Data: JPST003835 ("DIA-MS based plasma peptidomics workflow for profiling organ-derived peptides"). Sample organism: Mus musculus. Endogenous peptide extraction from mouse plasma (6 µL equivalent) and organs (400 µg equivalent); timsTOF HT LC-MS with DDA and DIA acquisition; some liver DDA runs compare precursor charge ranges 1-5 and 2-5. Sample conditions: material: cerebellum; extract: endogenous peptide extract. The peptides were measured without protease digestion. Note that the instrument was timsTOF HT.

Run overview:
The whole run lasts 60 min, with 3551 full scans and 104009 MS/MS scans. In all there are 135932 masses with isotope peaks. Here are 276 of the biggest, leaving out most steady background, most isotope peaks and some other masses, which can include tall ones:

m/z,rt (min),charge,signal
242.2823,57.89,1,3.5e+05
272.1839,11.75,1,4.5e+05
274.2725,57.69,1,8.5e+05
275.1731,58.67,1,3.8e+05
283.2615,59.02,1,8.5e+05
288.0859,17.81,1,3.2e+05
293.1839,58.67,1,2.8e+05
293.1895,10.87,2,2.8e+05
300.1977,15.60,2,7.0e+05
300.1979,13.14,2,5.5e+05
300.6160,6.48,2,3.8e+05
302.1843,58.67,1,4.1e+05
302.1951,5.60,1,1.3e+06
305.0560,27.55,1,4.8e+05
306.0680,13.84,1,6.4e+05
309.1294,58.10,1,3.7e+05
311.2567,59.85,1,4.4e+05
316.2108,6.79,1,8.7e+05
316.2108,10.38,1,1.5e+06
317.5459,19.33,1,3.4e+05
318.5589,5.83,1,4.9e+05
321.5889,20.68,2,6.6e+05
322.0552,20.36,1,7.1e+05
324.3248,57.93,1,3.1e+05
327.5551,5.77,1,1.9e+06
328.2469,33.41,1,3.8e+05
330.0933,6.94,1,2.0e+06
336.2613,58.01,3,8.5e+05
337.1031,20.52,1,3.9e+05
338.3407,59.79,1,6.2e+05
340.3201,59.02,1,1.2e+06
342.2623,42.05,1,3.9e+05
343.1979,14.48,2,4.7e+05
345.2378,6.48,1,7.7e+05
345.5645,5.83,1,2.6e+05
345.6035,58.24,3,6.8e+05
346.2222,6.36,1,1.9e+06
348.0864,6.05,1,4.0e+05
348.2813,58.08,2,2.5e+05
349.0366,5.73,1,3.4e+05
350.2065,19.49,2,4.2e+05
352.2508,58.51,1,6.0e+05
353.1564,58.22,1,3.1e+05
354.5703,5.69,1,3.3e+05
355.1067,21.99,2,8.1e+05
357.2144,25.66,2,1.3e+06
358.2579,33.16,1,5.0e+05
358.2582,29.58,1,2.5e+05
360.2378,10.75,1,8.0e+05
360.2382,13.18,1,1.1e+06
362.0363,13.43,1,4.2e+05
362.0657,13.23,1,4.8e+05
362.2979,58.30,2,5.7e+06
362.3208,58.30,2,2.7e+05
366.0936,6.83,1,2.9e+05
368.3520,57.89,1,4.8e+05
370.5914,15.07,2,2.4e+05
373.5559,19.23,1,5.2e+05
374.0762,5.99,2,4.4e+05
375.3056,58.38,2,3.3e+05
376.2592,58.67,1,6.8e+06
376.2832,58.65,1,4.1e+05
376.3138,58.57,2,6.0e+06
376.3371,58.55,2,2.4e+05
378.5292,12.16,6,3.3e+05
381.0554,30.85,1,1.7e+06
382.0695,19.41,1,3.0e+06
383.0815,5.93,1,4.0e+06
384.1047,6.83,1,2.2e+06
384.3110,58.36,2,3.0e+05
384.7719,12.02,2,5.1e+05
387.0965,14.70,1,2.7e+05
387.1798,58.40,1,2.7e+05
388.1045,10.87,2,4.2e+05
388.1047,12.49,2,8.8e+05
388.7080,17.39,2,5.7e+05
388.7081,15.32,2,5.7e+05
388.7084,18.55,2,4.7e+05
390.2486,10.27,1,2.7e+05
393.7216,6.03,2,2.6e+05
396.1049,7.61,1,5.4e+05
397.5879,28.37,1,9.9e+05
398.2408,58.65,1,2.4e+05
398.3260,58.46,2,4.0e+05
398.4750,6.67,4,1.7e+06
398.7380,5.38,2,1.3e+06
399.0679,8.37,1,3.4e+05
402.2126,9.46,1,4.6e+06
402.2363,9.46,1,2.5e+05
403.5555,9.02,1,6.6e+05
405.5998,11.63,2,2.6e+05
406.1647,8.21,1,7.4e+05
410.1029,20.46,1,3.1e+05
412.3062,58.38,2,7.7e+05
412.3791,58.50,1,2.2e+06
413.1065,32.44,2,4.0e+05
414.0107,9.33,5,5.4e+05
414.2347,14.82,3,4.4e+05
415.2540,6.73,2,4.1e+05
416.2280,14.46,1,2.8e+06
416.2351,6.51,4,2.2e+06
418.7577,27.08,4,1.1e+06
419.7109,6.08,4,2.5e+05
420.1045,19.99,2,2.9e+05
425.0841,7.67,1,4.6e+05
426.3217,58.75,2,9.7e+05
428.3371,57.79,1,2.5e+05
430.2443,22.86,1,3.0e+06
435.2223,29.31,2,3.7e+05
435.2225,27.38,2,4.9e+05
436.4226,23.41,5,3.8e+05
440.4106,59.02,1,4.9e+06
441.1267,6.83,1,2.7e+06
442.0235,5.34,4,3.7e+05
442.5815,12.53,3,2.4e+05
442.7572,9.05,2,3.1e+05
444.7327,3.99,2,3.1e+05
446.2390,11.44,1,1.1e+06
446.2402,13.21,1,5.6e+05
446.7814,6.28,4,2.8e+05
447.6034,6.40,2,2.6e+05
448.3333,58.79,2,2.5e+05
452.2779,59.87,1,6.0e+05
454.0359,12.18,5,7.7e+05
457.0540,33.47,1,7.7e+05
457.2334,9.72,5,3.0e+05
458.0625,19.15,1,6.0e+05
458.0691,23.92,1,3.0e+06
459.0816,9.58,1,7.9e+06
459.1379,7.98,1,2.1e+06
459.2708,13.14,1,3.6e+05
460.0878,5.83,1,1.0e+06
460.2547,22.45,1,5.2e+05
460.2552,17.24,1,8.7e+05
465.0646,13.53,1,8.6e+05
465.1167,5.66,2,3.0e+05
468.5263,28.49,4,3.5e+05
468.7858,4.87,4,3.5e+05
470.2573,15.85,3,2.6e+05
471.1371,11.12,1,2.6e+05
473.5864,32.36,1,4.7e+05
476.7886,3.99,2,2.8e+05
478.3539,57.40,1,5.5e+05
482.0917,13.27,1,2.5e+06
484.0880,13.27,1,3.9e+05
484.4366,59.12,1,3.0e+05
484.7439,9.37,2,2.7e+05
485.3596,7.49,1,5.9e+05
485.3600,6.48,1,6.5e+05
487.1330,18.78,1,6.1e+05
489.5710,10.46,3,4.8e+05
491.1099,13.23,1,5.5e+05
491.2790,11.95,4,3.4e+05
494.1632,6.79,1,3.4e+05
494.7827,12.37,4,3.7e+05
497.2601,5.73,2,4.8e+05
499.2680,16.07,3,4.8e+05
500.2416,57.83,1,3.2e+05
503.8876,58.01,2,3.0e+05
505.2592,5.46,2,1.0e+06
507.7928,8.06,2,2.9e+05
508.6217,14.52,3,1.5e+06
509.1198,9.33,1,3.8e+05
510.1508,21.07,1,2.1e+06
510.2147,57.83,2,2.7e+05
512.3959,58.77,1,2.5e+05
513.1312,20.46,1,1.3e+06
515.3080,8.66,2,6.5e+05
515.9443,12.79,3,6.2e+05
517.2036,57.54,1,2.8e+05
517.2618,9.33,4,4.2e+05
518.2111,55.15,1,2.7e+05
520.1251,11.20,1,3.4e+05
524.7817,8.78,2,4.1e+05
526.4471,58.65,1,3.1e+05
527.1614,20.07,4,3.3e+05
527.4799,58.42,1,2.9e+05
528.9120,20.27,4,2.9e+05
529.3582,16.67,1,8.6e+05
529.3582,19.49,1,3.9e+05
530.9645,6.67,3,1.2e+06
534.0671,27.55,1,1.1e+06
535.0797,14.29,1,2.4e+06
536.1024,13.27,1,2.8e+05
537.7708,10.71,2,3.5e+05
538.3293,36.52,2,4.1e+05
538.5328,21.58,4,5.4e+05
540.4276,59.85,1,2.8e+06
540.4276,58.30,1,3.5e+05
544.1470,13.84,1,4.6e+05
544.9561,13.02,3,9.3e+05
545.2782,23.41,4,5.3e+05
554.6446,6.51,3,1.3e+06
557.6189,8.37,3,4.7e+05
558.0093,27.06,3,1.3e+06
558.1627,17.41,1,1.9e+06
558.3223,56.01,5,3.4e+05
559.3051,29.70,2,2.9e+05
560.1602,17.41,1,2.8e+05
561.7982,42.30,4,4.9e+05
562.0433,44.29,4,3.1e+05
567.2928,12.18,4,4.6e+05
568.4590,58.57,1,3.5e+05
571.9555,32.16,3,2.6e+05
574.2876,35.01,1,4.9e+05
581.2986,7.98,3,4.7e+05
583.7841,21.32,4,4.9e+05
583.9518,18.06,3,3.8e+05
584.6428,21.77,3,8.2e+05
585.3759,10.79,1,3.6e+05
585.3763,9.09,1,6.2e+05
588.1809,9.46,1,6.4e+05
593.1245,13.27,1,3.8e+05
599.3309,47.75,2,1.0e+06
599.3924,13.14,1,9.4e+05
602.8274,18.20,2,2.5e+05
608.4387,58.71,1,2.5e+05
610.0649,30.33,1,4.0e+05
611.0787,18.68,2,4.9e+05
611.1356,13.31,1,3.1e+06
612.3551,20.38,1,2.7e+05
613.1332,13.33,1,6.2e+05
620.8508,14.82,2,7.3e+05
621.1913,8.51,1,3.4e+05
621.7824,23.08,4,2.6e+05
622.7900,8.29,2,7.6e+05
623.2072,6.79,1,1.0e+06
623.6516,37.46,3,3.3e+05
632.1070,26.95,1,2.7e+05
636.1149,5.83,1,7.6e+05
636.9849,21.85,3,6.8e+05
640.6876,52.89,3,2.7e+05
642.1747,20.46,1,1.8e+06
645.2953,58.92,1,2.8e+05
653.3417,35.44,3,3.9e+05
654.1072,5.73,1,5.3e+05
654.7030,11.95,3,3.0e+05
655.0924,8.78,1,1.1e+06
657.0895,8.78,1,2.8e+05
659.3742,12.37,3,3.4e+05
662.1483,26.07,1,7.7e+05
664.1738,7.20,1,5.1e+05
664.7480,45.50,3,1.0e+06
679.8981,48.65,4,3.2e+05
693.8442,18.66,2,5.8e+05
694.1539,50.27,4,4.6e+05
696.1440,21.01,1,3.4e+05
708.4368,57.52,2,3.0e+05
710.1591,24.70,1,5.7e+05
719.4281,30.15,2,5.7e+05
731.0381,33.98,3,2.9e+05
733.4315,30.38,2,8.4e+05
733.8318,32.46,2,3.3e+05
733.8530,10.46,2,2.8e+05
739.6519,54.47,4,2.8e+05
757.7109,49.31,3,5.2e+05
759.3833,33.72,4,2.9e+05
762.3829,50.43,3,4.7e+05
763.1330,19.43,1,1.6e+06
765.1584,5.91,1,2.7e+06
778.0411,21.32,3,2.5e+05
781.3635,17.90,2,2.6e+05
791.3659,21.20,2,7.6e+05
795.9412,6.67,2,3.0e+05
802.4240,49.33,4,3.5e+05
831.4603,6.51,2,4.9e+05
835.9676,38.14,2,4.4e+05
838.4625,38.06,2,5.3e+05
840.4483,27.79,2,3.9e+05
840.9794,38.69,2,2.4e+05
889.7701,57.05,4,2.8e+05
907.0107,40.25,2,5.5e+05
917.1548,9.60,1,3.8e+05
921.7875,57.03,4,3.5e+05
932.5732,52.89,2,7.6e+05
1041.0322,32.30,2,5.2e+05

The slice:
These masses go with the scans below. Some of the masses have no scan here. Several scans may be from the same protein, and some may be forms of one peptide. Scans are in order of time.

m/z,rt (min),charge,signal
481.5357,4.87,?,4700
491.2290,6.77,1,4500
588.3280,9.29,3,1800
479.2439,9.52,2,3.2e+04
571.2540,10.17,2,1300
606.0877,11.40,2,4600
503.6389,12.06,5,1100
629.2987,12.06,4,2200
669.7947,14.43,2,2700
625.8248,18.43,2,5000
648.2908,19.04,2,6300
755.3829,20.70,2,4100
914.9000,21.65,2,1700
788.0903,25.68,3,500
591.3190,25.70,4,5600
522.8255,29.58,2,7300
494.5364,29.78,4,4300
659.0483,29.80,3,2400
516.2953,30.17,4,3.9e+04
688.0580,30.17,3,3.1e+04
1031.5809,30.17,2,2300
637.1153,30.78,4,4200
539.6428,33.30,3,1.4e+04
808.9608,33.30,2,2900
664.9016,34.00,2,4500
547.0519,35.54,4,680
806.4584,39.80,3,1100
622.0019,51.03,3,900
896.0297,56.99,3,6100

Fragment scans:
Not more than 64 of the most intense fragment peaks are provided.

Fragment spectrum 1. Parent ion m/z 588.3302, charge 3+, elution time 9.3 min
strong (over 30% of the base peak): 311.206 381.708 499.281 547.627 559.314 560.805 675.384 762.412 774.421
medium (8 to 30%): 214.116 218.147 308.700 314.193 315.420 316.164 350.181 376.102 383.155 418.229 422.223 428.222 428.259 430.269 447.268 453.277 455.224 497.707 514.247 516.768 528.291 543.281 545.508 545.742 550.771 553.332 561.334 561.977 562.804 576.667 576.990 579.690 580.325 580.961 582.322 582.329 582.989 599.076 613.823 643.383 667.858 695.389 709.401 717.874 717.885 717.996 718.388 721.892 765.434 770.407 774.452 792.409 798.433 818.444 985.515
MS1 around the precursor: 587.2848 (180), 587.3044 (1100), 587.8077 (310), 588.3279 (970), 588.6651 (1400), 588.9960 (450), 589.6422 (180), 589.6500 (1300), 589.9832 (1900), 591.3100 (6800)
Interpretation: SKLTNVATSVSNKSQAK (99%)
Source protein: Vesicular inhibitory amino acid transporter (Slc32a1, O35633)
Fragment matches:
mz,ion
774.42,y15++
311.21,b3-H2O
762.41,y7
675.38,y6
559.31,y16+++
560.81,y11++
381.71,y7++
516.77,y10-NH3++
582.32,p-H2O+++
430.27,b4
718.39,y14++ isotope
643.38,b6
717.89,y14++
798.43,b8-NH3
561.33,y5
218.15,y2

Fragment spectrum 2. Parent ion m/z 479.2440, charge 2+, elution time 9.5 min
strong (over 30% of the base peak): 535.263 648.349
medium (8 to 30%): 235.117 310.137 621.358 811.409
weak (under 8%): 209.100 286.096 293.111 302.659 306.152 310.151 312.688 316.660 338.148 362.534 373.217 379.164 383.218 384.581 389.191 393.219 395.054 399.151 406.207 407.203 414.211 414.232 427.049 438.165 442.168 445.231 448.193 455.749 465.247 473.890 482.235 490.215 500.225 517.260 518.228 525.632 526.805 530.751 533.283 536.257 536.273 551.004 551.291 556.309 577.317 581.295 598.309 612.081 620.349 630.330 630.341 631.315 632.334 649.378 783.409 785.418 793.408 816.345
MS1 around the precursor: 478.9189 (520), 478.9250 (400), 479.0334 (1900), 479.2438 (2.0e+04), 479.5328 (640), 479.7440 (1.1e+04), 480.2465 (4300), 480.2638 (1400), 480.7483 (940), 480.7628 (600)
Interpretation: PHATQLYQ (99%)
Source protein: Histone deacetylase 11 (Hdac11, Q91WA3)
Fragment matches:
mz,ion
648.35,b6
535.26,b5
310.14,y2
811.41,b7
235.12,b2
783.41,a7
551.29,y4
631.32,b6-NH3
620.35,a6
407.20,b4
630.34,b6-H2O
306.15,b3
518.23,b5-NH3
793.41,b7-H2O
293.11,y2-NH3
406.21,b7++
389.19,b4-H2O
414.23,int(ATQL)
517.26,b5-H2O
310.15,int(HAT)

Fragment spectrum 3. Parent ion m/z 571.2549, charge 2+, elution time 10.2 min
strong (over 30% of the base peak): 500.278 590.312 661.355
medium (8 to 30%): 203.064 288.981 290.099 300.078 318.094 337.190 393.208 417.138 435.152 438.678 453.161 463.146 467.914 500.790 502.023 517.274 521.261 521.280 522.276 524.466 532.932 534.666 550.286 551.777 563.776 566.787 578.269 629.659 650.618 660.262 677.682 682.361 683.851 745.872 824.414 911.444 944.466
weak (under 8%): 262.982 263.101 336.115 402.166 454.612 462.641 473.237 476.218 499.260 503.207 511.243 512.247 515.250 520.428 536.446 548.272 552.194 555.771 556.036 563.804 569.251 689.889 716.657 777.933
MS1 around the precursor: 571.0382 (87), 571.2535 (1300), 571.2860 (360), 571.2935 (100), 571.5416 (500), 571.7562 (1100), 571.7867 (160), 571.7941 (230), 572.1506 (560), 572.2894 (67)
Interpretation: DDSYASGEGLK (90%)
Source protein: IQ motif and SEC7 domain-containing protein 1 (Iqsec1, Q8R0S2)
Fragment matches:
mz,ion
661.36,y7
590.31,y6
824.41,y8
911.44,y9
300.08,b3-H2O
463.15,b4-H2O
203.06,a2
318.09,b3
290.10,a3
552.19,b5

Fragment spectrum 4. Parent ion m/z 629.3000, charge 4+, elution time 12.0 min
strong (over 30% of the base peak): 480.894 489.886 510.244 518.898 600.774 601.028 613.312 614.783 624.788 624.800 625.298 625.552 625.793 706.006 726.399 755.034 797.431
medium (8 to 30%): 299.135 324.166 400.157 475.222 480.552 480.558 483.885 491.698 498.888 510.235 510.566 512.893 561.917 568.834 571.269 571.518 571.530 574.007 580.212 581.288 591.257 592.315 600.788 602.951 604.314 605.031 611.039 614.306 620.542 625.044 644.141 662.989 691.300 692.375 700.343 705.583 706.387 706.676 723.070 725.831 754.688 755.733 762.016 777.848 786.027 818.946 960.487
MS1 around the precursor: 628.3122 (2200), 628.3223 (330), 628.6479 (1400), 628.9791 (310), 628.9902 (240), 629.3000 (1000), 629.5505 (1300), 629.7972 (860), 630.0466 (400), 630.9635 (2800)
Interpretation: DHFQYSRQGHPNSYALSRHDV (90%)
Source protein: Solute carrier family 35 member E1 (Slc35e1, Q8CD26)
Fragment matches:
mz,ion
489.89,b12+++
518.90,b13+++
625.30,p-NH3++++ isotope
797.43,y7
613.31,y5
624.79,p-H2O++++
625.55,p-NH3++++ 2nd isotope
726.40,y6
754.69,y19+++
625.04,p-NH3++++
960.49,y8
581.29,y10++
299.14,int(PNS)
400.16,b3
777.85,b13++
662.99,y17+++

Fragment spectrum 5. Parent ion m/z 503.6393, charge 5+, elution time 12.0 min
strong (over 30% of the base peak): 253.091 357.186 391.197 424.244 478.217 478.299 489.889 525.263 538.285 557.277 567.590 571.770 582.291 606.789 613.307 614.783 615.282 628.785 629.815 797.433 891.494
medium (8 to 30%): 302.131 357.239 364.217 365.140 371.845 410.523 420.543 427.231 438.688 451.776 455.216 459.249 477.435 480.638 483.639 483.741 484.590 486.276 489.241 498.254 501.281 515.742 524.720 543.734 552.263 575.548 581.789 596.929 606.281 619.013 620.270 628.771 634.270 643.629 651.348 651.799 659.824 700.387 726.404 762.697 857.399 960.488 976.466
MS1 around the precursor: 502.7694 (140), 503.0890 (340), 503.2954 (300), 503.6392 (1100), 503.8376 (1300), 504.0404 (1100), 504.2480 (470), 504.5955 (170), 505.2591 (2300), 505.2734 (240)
Same neutral mass as scan 4, at another charge and at about the same time. The peaks in common include scan 4's b12+++, y5, y6, y7 and y8.
Interpretation: DHFQYSRQGHPNSYALSRHDV (90%)
Source protein: Solute carrier family 35 member E1 (Slc35e1, Q8CD26)
Fragment matches:
mz,ion
797.43,y7
613.31,y5
253.09,b2
489.89,b12+++
628.79,b10++
629.82,y11++
480.64,y20^5
620.27,b10-NH3++
960.49,y8
726.40,y6
515.74,y9-NH3++
596.93,b15+++

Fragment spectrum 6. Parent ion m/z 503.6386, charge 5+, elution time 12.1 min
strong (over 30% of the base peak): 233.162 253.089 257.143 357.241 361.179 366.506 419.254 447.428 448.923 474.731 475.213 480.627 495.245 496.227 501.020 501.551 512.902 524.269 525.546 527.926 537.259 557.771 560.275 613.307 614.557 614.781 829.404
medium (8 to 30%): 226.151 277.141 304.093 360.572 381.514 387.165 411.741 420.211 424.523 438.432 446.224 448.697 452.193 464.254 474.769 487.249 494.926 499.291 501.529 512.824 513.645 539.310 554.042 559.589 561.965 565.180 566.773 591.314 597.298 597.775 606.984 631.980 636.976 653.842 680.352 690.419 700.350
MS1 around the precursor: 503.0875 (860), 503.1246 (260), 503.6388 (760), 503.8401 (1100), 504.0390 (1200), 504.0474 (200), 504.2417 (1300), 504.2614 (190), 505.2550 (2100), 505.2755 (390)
Interpretation: DHFQYSRQGHPNSYALSRHDV (60%)
Source protein: Solute carrier family 35 member E1 (Slc35e1, Q8CD26), if the peptide is right
Fragment matches:
mz,ion
613.31,y5
253.09,b2
524.27,y9++
420.21,y11+++

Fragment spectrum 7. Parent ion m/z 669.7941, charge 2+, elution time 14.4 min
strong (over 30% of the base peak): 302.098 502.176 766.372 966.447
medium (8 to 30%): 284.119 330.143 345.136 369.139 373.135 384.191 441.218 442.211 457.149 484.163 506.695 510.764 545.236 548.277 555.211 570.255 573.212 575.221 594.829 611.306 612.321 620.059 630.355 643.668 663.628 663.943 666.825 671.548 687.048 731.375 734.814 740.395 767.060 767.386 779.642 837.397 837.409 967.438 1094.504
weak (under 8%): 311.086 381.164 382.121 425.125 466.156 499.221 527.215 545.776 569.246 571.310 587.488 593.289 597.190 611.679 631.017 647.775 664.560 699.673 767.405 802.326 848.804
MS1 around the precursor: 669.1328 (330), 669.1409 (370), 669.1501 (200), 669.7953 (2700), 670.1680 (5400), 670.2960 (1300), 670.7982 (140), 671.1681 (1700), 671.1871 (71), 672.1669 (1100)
Interpretation: DEGAEAPVEGDIH (99%)
Source protein: Vesicular inhibitory amino acid transporter (Slc32a1, O35633)
Fragment matches:
mz,ion
766.37,y7
302.10,b3
966.45,y9
502.18,b5
570.26,y5
837.41,y8
555.21,b6-H2O
573.21,b6
373.14,b4
1094.50,y11
484.16,b5-H2O
611.31,int(PVEGDI)
384.19,y3

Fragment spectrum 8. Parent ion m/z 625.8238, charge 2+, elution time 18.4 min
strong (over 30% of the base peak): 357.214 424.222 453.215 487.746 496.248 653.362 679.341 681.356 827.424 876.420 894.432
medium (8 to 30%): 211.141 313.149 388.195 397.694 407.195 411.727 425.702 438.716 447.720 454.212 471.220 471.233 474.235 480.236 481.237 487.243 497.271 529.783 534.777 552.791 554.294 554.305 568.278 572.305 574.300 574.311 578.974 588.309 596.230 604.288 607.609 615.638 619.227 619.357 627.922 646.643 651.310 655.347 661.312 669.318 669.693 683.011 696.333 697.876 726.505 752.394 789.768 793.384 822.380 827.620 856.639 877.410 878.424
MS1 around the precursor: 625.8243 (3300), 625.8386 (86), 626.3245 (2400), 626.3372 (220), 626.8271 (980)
Interpretation: PTPQPGTGGTPLAG (90%)
Source protein: [Pyruvate dehydrogenase (acetyl-transferring)] kinase isozyme 2, mitochondrial (Pdk2, Q9JK42)
Fragment matches:
mz,ion
424.22,b4
357.21,y4
894.43,b10
876.42,b10-H2O
827.42,y10
679.34,b7
471.22,int(PGTGGT)
793.38,b9
497.27,y6-H2O
313.15,int(PGTG)
481.24,int(PQPGT)
655.35,y8-H2O
407.20,b4-NH3
572.31,y7
877.41,b10-NH3
554.29,y7-H2O

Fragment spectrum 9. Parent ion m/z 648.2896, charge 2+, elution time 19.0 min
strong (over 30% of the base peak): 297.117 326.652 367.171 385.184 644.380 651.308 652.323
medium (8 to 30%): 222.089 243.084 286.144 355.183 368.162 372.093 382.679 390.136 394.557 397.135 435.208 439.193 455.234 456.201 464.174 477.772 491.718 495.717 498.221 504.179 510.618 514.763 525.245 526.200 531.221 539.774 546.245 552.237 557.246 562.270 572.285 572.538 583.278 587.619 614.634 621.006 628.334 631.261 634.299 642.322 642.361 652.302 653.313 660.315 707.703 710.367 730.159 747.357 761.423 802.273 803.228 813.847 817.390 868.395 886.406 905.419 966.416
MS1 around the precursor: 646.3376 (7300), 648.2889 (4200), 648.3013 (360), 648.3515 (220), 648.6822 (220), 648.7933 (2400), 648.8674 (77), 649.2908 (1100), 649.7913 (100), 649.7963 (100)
Interpretation: QQGAPTSFSNQM (90%)
Source protein: Synaptophysin (Syp, Q62277)
Fragment matches:
mz,ion
297.12,b3-NH3
367.17,b4-H2O
385.18,b4
886.41,b9-H2O
652.30,b7-H2O
817.39,b8
368.16,b4-NH3
583.28,b6

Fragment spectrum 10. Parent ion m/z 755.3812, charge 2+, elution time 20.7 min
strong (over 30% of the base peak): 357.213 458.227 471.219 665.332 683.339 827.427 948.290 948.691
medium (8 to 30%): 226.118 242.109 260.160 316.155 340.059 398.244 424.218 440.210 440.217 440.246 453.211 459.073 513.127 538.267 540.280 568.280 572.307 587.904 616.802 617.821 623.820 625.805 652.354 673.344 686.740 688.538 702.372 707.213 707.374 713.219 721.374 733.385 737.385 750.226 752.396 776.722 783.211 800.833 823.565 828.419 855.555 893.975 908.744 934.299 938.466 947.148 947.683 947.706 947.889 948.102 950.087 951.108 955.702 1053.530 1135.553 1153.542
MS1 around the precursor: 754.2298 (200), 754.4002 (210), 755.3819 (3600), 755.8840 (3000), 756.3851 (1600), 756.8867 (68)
Compared with scan 8, the neutral mass is about 259.11 Da heavier. Recurring here: that scan's y4, y7 and y10. Moved by the same mass: that scan's b4 to 683.34 (b7 here), b7 to 938.47 (b10 here), b10 to 1153.54 (b13 here).
Interpretation: STAPTPQPGTGGTPLAG (90%)
Source protein: [Pyruvate dehydrogenase (acetyl-transferring)] kinase isozyme 2, mitochondrial (Pdk2, Q9JK42)
Fragment matches:
mz,ion
827.43,y10
357.21,y4
683.34,b7
665.33,b7-H2O
458.23,b5
471.22,int(PGTGGT)
424.22,int(PTPQ)
440.22,b5-H2O
572.31,y7
1153.54,b13
242.11,b3-H2O
938.47,b10
673.34,y8
1135.55,b13-H2O
260.16,y3
440.25,y5-H2O

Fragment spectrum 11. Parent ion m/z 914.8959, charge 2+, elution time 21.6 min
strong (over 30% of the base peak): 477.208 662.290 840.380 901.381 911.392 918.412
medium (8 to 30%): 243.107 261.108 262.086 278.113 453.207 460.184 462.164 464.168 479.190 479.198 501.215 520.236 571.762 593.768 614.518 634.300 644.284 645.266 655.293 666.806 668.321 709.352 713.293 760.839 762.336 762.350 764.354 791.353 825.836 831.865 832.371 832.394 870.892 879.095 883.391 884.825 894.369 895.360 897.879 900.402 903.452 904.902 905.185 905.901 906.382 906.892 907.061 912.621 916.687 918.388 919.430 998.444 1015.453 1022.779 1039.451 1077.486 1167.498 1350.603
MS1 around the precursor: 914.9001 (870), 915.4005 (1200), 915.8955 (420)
Interpretation: QQGYGQQGAPTSFSNQM (99%)
Source protein: Synaptophysin (Syp, Q62277)
Fragment matches:
mz,ion
911.39,y8
918.41,b9
901.38,b9-NH3
662.29,b6
477.21,b4
645.27,b6-NH3
713.29,y6
278.11,y2
900.40,b9-H2O
894.37,y8-NH3
1167.50,y11
1350.60,b13
243.11,int(NQ)
906.38,p-NH3++
905.90,p-H2O++
479.19,y4
1039.45,y10
460.18,b4-NH3
462.16,y4-NH3
998.44,b10-NH3
644.28,b6-H2O
1015.45,b10
520.24,int(PTSFS)

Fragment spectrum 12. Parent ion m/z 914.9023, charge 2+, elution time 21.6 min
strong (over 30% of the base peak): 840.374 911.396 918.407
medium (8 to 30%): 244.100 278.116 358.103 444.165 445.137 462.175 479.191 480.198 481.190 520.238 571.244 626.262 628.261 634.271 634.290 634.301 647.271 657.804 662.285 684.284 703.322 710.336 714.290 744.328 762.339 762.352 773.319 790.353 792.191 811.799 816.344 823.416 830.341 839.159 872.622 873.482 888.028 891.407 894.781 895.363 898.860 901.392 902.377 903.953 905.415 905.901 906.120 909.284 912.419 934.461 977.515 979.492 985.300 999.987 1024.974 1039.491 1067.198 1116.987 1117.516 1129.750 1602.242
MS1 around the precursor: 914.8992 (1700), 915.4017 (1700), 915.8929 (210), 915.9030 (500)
The same precursor as scan 11 and at about the same time. The peaks in common include that scan's b6, b9, y2, y4 and y8.
Interpretation: QQGYGQQGAPTSFSNQM (90%)
Source protein: Synaptophysin (Syp, Q62277)
Fragment matches:
mz,ion
911.40,y8
918.41,b9
901.39,b9-NH3
626.26,y5
278.12,y2
790.35,b7
662.29,b6
634.29,a6
479.19,y4
762.35,a7
905.90,p-H2O++
830.34,b8-NH3
773.32,b7-NH3
520.24,int(PTSFS)

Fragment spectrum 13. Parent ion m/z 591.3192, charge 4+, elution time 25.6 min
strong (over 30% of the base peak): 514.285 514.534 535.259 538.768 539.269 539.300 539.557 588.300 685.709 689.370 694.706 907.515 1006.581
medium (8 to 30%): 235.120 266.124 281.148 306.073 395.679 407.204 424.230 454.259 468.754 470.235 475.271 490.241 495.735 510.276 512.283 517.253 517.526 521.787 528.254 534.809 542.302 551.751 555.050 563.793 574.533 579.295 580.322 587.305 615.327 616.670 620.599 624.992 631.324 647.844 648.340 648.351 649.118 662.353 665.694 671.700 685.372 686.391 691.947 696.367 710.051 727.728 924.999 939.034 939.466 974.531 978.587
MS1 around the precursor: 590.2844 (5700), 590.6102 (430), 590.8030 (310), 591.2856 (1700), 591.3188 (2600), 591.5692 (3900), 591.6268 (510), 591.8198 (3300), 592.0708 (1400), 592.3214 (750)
Compared with scan 2, the neutral mass is about 1404.77 Da heavier. Shared peaks include that scan's b2, b4, b5 and b6.
Interpretation: PHATQLYQHVPEKRWPIVY (99%)
Source protein: Histone deacetylase 11 (Hdac11, Q91WA3)
Fragment matches:
mz,ion
539.27,b9++ isotope
538.77,b9++
694.71,b17+++
588.30,b10++
535.26,b5
939.47,b8
648.35,b6
727.73,b18+++
407.20,b4
281.15,y2
579.30,b10-H2O++
235.12,b2
517.25,b5-H2O
631.32,b6-NH3
470.24,b8++
528.25,int(YQHV)
710.05,y17+++
475.27,y11+++

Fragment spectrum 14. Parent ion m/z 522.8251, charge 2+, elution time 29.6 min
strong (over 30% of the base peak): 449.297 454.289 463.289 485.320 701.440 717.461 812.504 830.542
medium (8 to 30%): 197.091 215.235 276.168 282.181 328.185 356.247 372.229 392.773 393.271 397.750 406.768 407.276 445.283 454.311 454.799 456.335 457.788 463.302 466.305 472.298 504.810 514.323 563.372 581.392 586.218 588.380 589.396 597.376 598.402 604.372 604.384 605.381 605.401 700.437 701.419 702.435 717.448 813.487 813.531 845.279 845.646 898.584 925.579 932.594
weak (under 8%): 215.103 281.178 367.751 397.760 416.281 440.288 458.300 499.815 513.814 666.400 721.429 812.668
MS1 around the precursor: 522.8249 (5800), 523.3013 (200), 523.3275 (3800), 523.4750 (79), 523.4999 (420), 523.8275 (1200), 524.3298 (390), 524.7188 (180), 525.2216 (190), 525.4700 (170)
Interpretation: (ac)-ATLLRSKLT (99%)
Source protein: Vesicular inhibitory amino acid transporter (Slc32a1, O35633)
Fragment matches:
mz,ion
717.46,y6
812.50,b7
485.32,int(LRSK)
463.29,b8++
830.54,y7
454.29,b8-H2O++
406.77,y7-H2O++
397.75,b7-H2O++
700.44,y6-NH3
604.37,y5
466.31,y8++
813.53,y7-NH3
457.79,y8-NH3++
925.58,b8
328.19,b3
197.09,b2-H2O
597.38,b5
215.10,b2
513.81,p-H2O++
666.40,b6-H2O

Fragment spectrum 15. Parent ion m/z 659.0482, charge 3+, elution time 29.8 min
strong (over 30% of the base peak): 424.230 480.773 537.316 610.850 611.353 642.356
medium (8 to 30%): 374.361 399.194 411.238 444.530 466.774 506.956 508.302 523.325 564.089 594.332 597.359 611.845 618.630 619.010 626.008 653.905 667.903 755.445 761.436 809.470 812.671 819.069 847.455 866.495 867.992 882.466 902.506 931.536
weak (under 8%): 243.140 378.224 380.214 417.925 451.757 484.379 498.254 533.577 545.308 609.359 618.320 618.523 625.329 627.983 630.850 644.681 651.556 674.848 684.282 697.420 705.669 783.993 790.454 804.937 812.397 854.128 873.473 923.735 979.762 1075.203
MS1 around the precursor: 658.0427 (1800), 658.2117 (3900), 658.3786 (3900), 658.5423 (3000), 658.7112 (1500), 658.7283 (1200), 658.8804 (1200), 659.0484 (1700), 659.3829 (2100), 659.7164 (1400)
Interpretation: IRHNPTGAILFLGQVNKP (90%)
Source protein: Glia-derived nexin (Serpine2, Q07235)
Fragment matches:
mz,ion
537.32,b10++
480.77,b9++
424.23,b8++
642.36,y6
611.35,b11++ isotope
610.85,b11++
755.45,y7
847.46,b8
902.51,y8
866.50,b16++
931.54,y17++
508.30,y9++
809.47,b15++
625.33,y6-NH3
451.76,y8++
378.22,y7++

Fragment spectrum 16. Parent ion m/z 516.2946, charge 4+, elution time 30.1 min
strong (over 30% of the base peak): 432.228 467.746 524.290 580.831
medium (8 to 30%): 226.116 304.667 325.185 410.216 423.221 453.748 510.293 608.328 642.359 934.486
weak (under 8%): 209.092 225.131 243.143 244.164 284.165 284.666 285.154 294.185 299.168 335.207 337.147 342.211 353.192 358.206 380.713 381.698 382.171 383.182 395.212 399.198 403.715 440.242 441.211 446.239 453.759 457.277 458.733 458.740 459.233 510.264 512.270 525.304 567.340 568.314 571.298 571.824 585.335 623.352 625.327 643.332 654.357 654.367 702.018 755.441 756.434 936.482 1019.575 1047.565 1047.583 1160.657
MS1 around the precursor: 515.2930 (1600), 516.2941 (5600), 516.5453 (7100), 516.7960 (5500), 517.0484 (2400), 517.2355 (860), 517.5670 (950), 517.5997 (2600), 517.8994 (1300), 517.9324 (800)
Against scan 15, the neutral mass is about 87.03 Da heavier. The peaks in common include scan 15's y6 and y7. Shifted by that mass, divided by the ion's charge: scan 15's b8 to 934.49 (b9 here), b8++ to 467.75 (b9++ here), b9++ to 524.29 (b10++ here), b10++ to 580.83 (b11++ here), b11++ to 654.37 (b12++ here).
Interpretation: SIRHNPTGAILFLGQVNKP (99%)
Source protein: Glia-derived nexin (Serpine2, Q07235)
Fragment matches:
mz,ion
467.75,b9++
524.29,b10++
580.83,b11++
432.23,b8++
608.33,b5
642.36,y6
423.22,b8-H2O++
934.49,b9
304.67,b5++
399.20,int(GQVN)
243.14,int(NK)
457.28,y4
1047.57,b10
625.33,y6-NH3
755.44,y7
585.34,y5
568.31,y5-NH3
458.74,b9-H2O++
285.15,int(GQV)
571.82,b11-H2O++
654.37,b12++
403.72,b7++
244.16,y2
353.19,b6++
358.21,y3
459.23,b9-NH3++
1160.66,b11
1019.58,a10
446.24,int(FLGQ)

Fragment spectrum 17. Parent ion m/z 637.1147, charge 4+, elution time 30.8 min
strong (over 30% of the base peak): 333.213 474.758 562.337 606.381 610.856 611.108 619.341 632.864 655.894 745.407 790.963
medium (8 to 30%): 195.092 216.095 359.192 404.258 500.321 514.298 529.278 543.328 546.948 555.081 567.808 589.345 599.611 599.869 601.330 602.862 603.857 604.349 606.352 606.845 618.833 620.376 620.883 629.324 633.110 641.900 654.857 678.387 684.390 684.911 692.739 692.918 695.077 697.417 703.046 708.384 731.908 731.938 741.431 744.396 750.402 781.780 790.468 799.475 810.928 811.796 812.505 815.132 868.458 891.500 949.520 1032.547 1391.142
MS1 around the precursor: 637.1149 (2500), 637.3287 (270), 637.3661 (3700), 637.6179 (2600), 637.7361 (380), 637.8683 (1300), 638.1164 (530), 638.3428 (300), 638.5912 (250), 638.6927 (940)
Interpretation: (ac)-ATLLRSKLTNVATSVSNKSQAKVS (90%)
Source protein: Vesicular inhibitory amino acid transporter (Slc32a1, O35633)
Fragment matches:
mz,ion
632.86,p-NH3++++
619.34,y6
790.96,b15-NH3++
333.21,y3
474.76,y9++
655.89,b12++
891.50,b17-NH3++
514.30,y5-H2O
633.11,p-NH3++++ isotope
601.33,y6-H2O
620.88,b11++ isotope
620.38,b11++
697.42,b13-H2O++
359.19,int(VATS)
812.51,b7
790.47,b15-H2O++
810.93,y16++
799.48,b15++
567.81,y11++

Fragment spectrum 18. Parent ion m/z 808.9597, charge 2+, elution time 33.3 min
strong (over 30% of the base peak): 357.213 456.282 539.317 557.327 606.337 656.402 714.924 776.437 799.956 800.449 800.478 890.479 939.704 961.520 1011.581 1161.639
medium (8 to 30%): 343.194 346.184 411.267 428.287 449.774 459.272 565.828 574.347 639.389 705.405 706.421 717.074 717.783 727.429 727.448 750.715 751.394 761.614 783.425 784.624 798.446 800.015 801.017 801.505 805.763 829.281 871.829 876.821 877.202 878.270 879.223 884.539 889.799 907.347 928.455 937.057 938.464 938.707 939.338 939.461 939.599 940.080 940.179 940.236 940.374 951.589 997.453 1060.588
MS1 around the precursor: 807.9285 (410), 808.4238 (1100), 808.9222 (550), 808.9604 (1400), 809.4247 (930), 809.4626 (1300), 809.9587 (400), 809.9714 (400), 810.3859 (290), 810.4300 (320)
Interpretation: KDIVTVANAVFLRNG (99%)
Source protein: Glia-derived nexin (Serpine2, Q07235)
Fragment matches:
mz,ion
961.52,y9
456.28,b4
800.45,p-NH3++
606.34,y5
357.21,b3
776.44,y7
890.48,y8
557.33,b5
656.40,b6
799.96,p-H2O++
1161.64,y11
539.32,b5-H2O
1011.58,b10
727.43,b7
428.29,a4
705.41,y6
346.18,y3
459.27,y4
1060.59,y10

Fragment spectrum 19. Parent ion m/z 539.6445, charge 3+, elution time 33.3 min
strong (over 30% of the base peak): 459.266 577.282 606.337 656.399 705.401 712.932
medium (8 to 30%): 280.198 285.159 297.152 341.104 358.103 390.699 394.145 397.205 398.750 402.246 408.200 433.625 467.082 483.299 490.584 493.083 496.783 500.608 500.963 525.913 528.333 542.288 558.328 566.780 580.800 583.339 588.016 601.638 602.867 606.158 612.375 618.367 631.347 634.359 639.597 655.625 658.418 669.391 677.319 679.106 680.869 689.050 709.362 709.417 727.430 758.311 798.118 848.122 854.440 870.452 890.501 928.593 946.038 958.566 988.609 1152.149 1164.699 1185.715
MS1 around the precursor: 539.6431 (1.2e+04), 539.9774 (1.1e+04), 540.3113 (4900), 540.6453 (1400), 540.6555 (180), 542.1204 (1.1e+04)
Same neutral mass as scan 18, in a different charge state and at about the same time. The peaks in common include that scan's b6, b7, y4, y5 and y6.
Interpretation: KDIVTVANAVFLRNG (90%)
Source protein: Glia-derived nexin (Serpine2, Q07235)
Fragment matches:
mz,ion
606.34,y5
459.27,y4
705.40,y6
656.40,b6
890.50,y8
727.43,b7
709.42,b7-H2O

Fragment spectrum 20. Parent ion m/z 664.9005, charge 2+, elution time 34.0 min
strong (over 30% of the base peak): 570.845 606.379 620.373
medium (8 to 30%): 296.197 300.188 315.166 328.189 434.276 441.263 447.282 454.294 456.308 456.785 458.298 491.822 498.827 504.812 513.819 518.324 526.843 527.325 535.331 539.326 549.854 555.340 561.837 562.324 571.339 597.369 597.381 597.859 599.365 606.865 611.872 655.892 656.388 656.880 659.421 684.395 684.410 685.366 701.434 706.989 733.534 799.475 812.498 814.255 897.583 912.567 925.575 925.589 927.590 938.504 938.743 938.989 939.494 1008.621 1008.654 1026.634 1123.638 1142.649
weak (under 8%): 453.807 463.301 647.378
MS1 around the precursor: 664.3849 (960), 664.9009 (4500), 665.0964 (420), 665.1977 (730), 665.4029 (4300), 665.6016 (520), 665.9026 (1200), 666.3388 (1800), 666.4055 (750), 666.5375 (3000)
Compared with scan 14, this peptide measures about 284.15 Da heavier. The peaks in common include scan 14's b3, b5, b7, b8 and b8++.
Interpretation: (ac)-ATLLRSKLTNVA (99%)
Source protein: Vesicular inhibitory amino acid transporter (Slc32a1, O35633)
Fragment matches:
mz,ion
620.37,b11++
570.85,b10++
611.87,b11-NH3++
513.82,b9++
812.50,b7
562.32,b10-NH3++
561.84,b10-H2O++
504.81,b9-H2O++
328.19,b3
454.29,b8-H2O++
656.39,p-NH3++
925.59,b8
441.26,b4
655.89,p-H2O++
597.37,b5
315.17,int(TNV)
300.19,a3
684.41,b6
599.37,y11-H2O++
1123.64,b10-NH3
1026.63,b9
1008.62,b9-H2O
463.30,b8++

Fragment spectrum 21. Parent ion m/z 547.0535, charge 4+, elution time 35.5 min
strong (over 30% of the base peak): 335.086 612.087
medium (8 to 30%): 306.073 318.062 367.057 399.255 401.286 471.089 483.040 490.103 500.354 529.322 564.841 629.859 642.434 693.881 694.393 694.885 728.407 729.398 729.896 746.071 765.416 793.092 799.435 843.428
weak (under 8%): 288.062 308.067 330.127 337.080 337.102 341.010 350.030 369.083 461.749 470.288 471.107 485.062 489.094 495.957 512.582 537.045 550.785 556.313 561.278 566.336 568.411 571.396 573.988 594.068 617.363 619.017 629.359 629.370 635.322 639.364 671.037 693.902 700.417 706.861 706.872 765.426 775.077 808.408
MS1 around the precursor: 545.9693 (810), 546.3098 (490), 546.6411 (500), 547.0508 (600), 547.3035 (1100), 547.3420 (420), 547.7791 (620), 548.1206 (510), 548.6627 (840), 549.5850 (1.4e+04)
Interpretation: AIRNTTAAEEARQMAAVLLR (99%)
Source protein: Importin-5 (Ipo5, Q8BKC5)
Fragment matches:
mz,ion
729.90,y13++ isotope
729.40,y13++
693.88,y12++
500.35,y4
728.41,b7
564.84,y10++
799.44,b8
529.32,y9++
401.29,y3
843.43,b16++
629.86,y11++ isotope
642.43,y6
556.31,b5
629.36,y11++
330.13,int(AEE)
706.86,b13++
671.04,b19+++
639.36,b6-H2O
571.40,y5

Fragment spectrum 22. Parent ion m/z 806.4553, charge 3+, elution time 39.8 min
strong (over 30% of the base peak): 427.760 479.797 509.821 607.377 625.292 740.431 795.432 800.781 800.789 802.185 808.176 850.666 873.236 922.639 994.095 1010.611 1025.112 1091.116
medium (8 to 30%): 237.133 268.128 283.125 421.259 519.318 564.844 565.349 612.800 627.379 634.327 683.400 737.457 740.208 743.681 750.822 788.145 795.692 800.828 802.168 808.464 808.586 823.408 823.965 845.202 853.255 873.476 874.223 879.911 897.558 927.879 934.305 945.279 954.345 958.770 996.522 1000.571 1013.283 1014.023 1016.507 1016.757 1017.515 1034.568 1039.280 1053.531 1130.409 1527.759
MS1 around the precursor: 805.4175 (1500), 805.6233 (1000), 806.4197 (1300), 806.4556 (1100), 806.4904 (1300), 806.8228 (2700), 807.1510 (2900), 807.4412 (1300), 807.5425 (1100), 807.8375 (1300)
Interpretation: HVLALGLGIYIGKRLSTPSASTY (90%)
Source protein: BCL2/adenovirus E1B 19 kDa protein-interacting protein 3-like (Bnip3l, Q9Z2F7)
Fragment matches:
mz,ion
1091.12,y21++
800.78,p-NH3+++
625.29,y6
237.13,b2
421.26,b4
1034.57,y20++
737.46,b14-H2O++
519.32,b10++
634.33,y12++
283.13,y2

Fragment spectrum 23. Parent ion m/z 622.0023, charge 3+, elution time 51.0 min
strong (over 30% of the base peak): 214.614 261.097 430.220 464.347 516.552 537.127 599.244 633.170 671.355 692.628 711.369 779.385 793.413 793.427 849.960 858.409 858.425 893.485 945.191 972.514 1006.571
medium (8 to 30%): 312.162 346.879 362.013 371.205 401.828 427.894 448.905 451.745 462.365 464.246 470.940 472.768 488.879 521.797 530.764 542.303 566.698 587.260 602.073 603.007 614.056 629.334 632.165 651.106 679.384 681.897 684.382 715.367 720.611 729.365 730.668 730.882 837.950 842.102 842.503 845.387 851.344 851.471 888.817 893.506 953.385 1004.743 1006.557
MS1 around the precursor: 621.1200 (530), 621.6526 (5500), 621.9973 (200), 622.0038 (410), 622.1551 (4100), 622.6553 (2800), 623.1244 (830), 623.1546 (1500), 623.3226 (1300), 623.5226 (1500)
Interpretation: RSSPPWFIVDRPFLF (99%)
Source protein: Glia-derived nexin (Serpine2, Q07235)
Fragment matches:
mz,ion
858.43,b7
849.96,b14++
1006.57,y8
793.41,b13++
214.61,b4++
893.49,y7
671.36,b11++
679.38,y5
371.21,int(VDR)

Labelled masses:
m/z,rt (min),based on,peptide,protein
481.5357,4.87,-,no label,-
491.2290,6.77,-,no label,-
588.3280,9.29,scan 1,SKLTNVATSVSNKSQAK,Slc32a1
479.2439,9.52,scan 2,PHATQLYQ,Hdac11
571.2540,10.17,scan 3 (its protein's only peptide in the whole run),DDSYASGEGLK,Iqsec1 (rests on one peptide)
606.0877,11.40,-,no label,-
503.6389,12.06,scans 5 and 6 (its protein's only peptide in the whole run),DHFQYSRQGHPNSYALSRHDV,Slc35e1 (rests on one peptide)
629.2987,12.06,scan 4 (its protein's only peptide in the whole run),DHFQYSRQGHPNSYALSRHDV,Slc35e1 (rests on one peptide)
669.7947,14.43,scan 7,DEGAEAPVEGDIH,Slc32a1
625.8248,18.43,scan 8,PTPQPGTGGTPLAG,Pdk2
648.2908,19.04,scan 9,QQGAPTSFSNQM,Syp
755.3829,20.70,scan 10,STAPTPQPGTGGTPLAG,Pdk2
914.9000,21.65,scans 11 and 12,QQGYGQQGAPTSFSNQM,Syp
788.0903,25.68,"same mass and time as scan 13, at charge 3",PHATQLYQHVPEKRWPIVY,Hdac11
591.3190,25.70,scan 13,PHATQLYQHVPEKRWPIVY,Hdac11
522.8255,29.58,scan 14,(ac)-ATLLRSKLT,Slc32a1
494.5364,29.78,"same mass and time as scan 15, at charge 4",IRHNPTGAILFLGQVNKP,Serpine2
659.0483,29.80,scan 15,IRHNPTGAILFLGQVNKP,Serpine2
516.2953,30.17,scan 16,SIRHNPTGAILFLGQVNKP,Serpine2
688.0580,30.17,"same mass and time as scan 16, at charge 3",SIRHNPTGAILFLGQVNKP,Serpine2
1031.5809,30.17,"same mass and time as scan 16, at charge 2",SIRHNPTGAILFLGQVNKP,Serpine2
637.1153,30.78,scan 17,(ac)-ATLLRSKLTNVATSVSNKSQAKVS,Slc32a1
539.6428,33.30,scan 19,KDIVTVANAVFLRNG,Serpine2
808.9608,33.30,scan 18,KDIVTVANAVFLRNG,Serpine2
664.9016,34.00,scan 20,(ac)-ATLLRSKLTNVA,Slc32a1
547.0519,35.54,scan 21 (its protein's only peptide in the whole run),AIRNTTAAEEARQMAAVLLR,Ipo5 (rests on one peptide)
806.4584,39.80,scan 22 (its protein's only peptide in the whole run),HVLALGLGIYIGKRLSTPSASTY,Bnip3l (rests on one peptide)
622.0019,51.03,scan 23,RSSPPWFIVDRPFLF,Serpine2
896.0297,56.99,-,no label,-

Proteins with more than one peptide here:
- Scans 1, 7, 14, 17 and 20: 5 peptides of Vesicular inhibitory amino acid transporter (Slc32a1, O35633). These scans cover residues 2-25 and 72-84 of its 525 residues.
- Scans 2 and 13: 2 peptides of Histone deacetylase 11 (Hdac11, Q91WA3). These scans cover residues 2-20 of its 347 residues.
- Scans 8 and 10: 2 peptides of [Pyruvate dehydrogenase (acetyl-transferring)] kinase isozyme 2, mitochondrial (Pdk2, Q9JK42). These scans cover residues 309-325 of its 407 residues.
- Scans 9, 11 and 12: 2 peptides of Synaptophysin (Syp, Q62277). These scans cover residues 298-314 of its 314 residues.
- Scans 15, 16, 18, 19 and 23: 4 peptides of Glia-derived nexin (Serpine2, Q07235). These scans cover residues 105-119 and 364-397 of its 397 residues.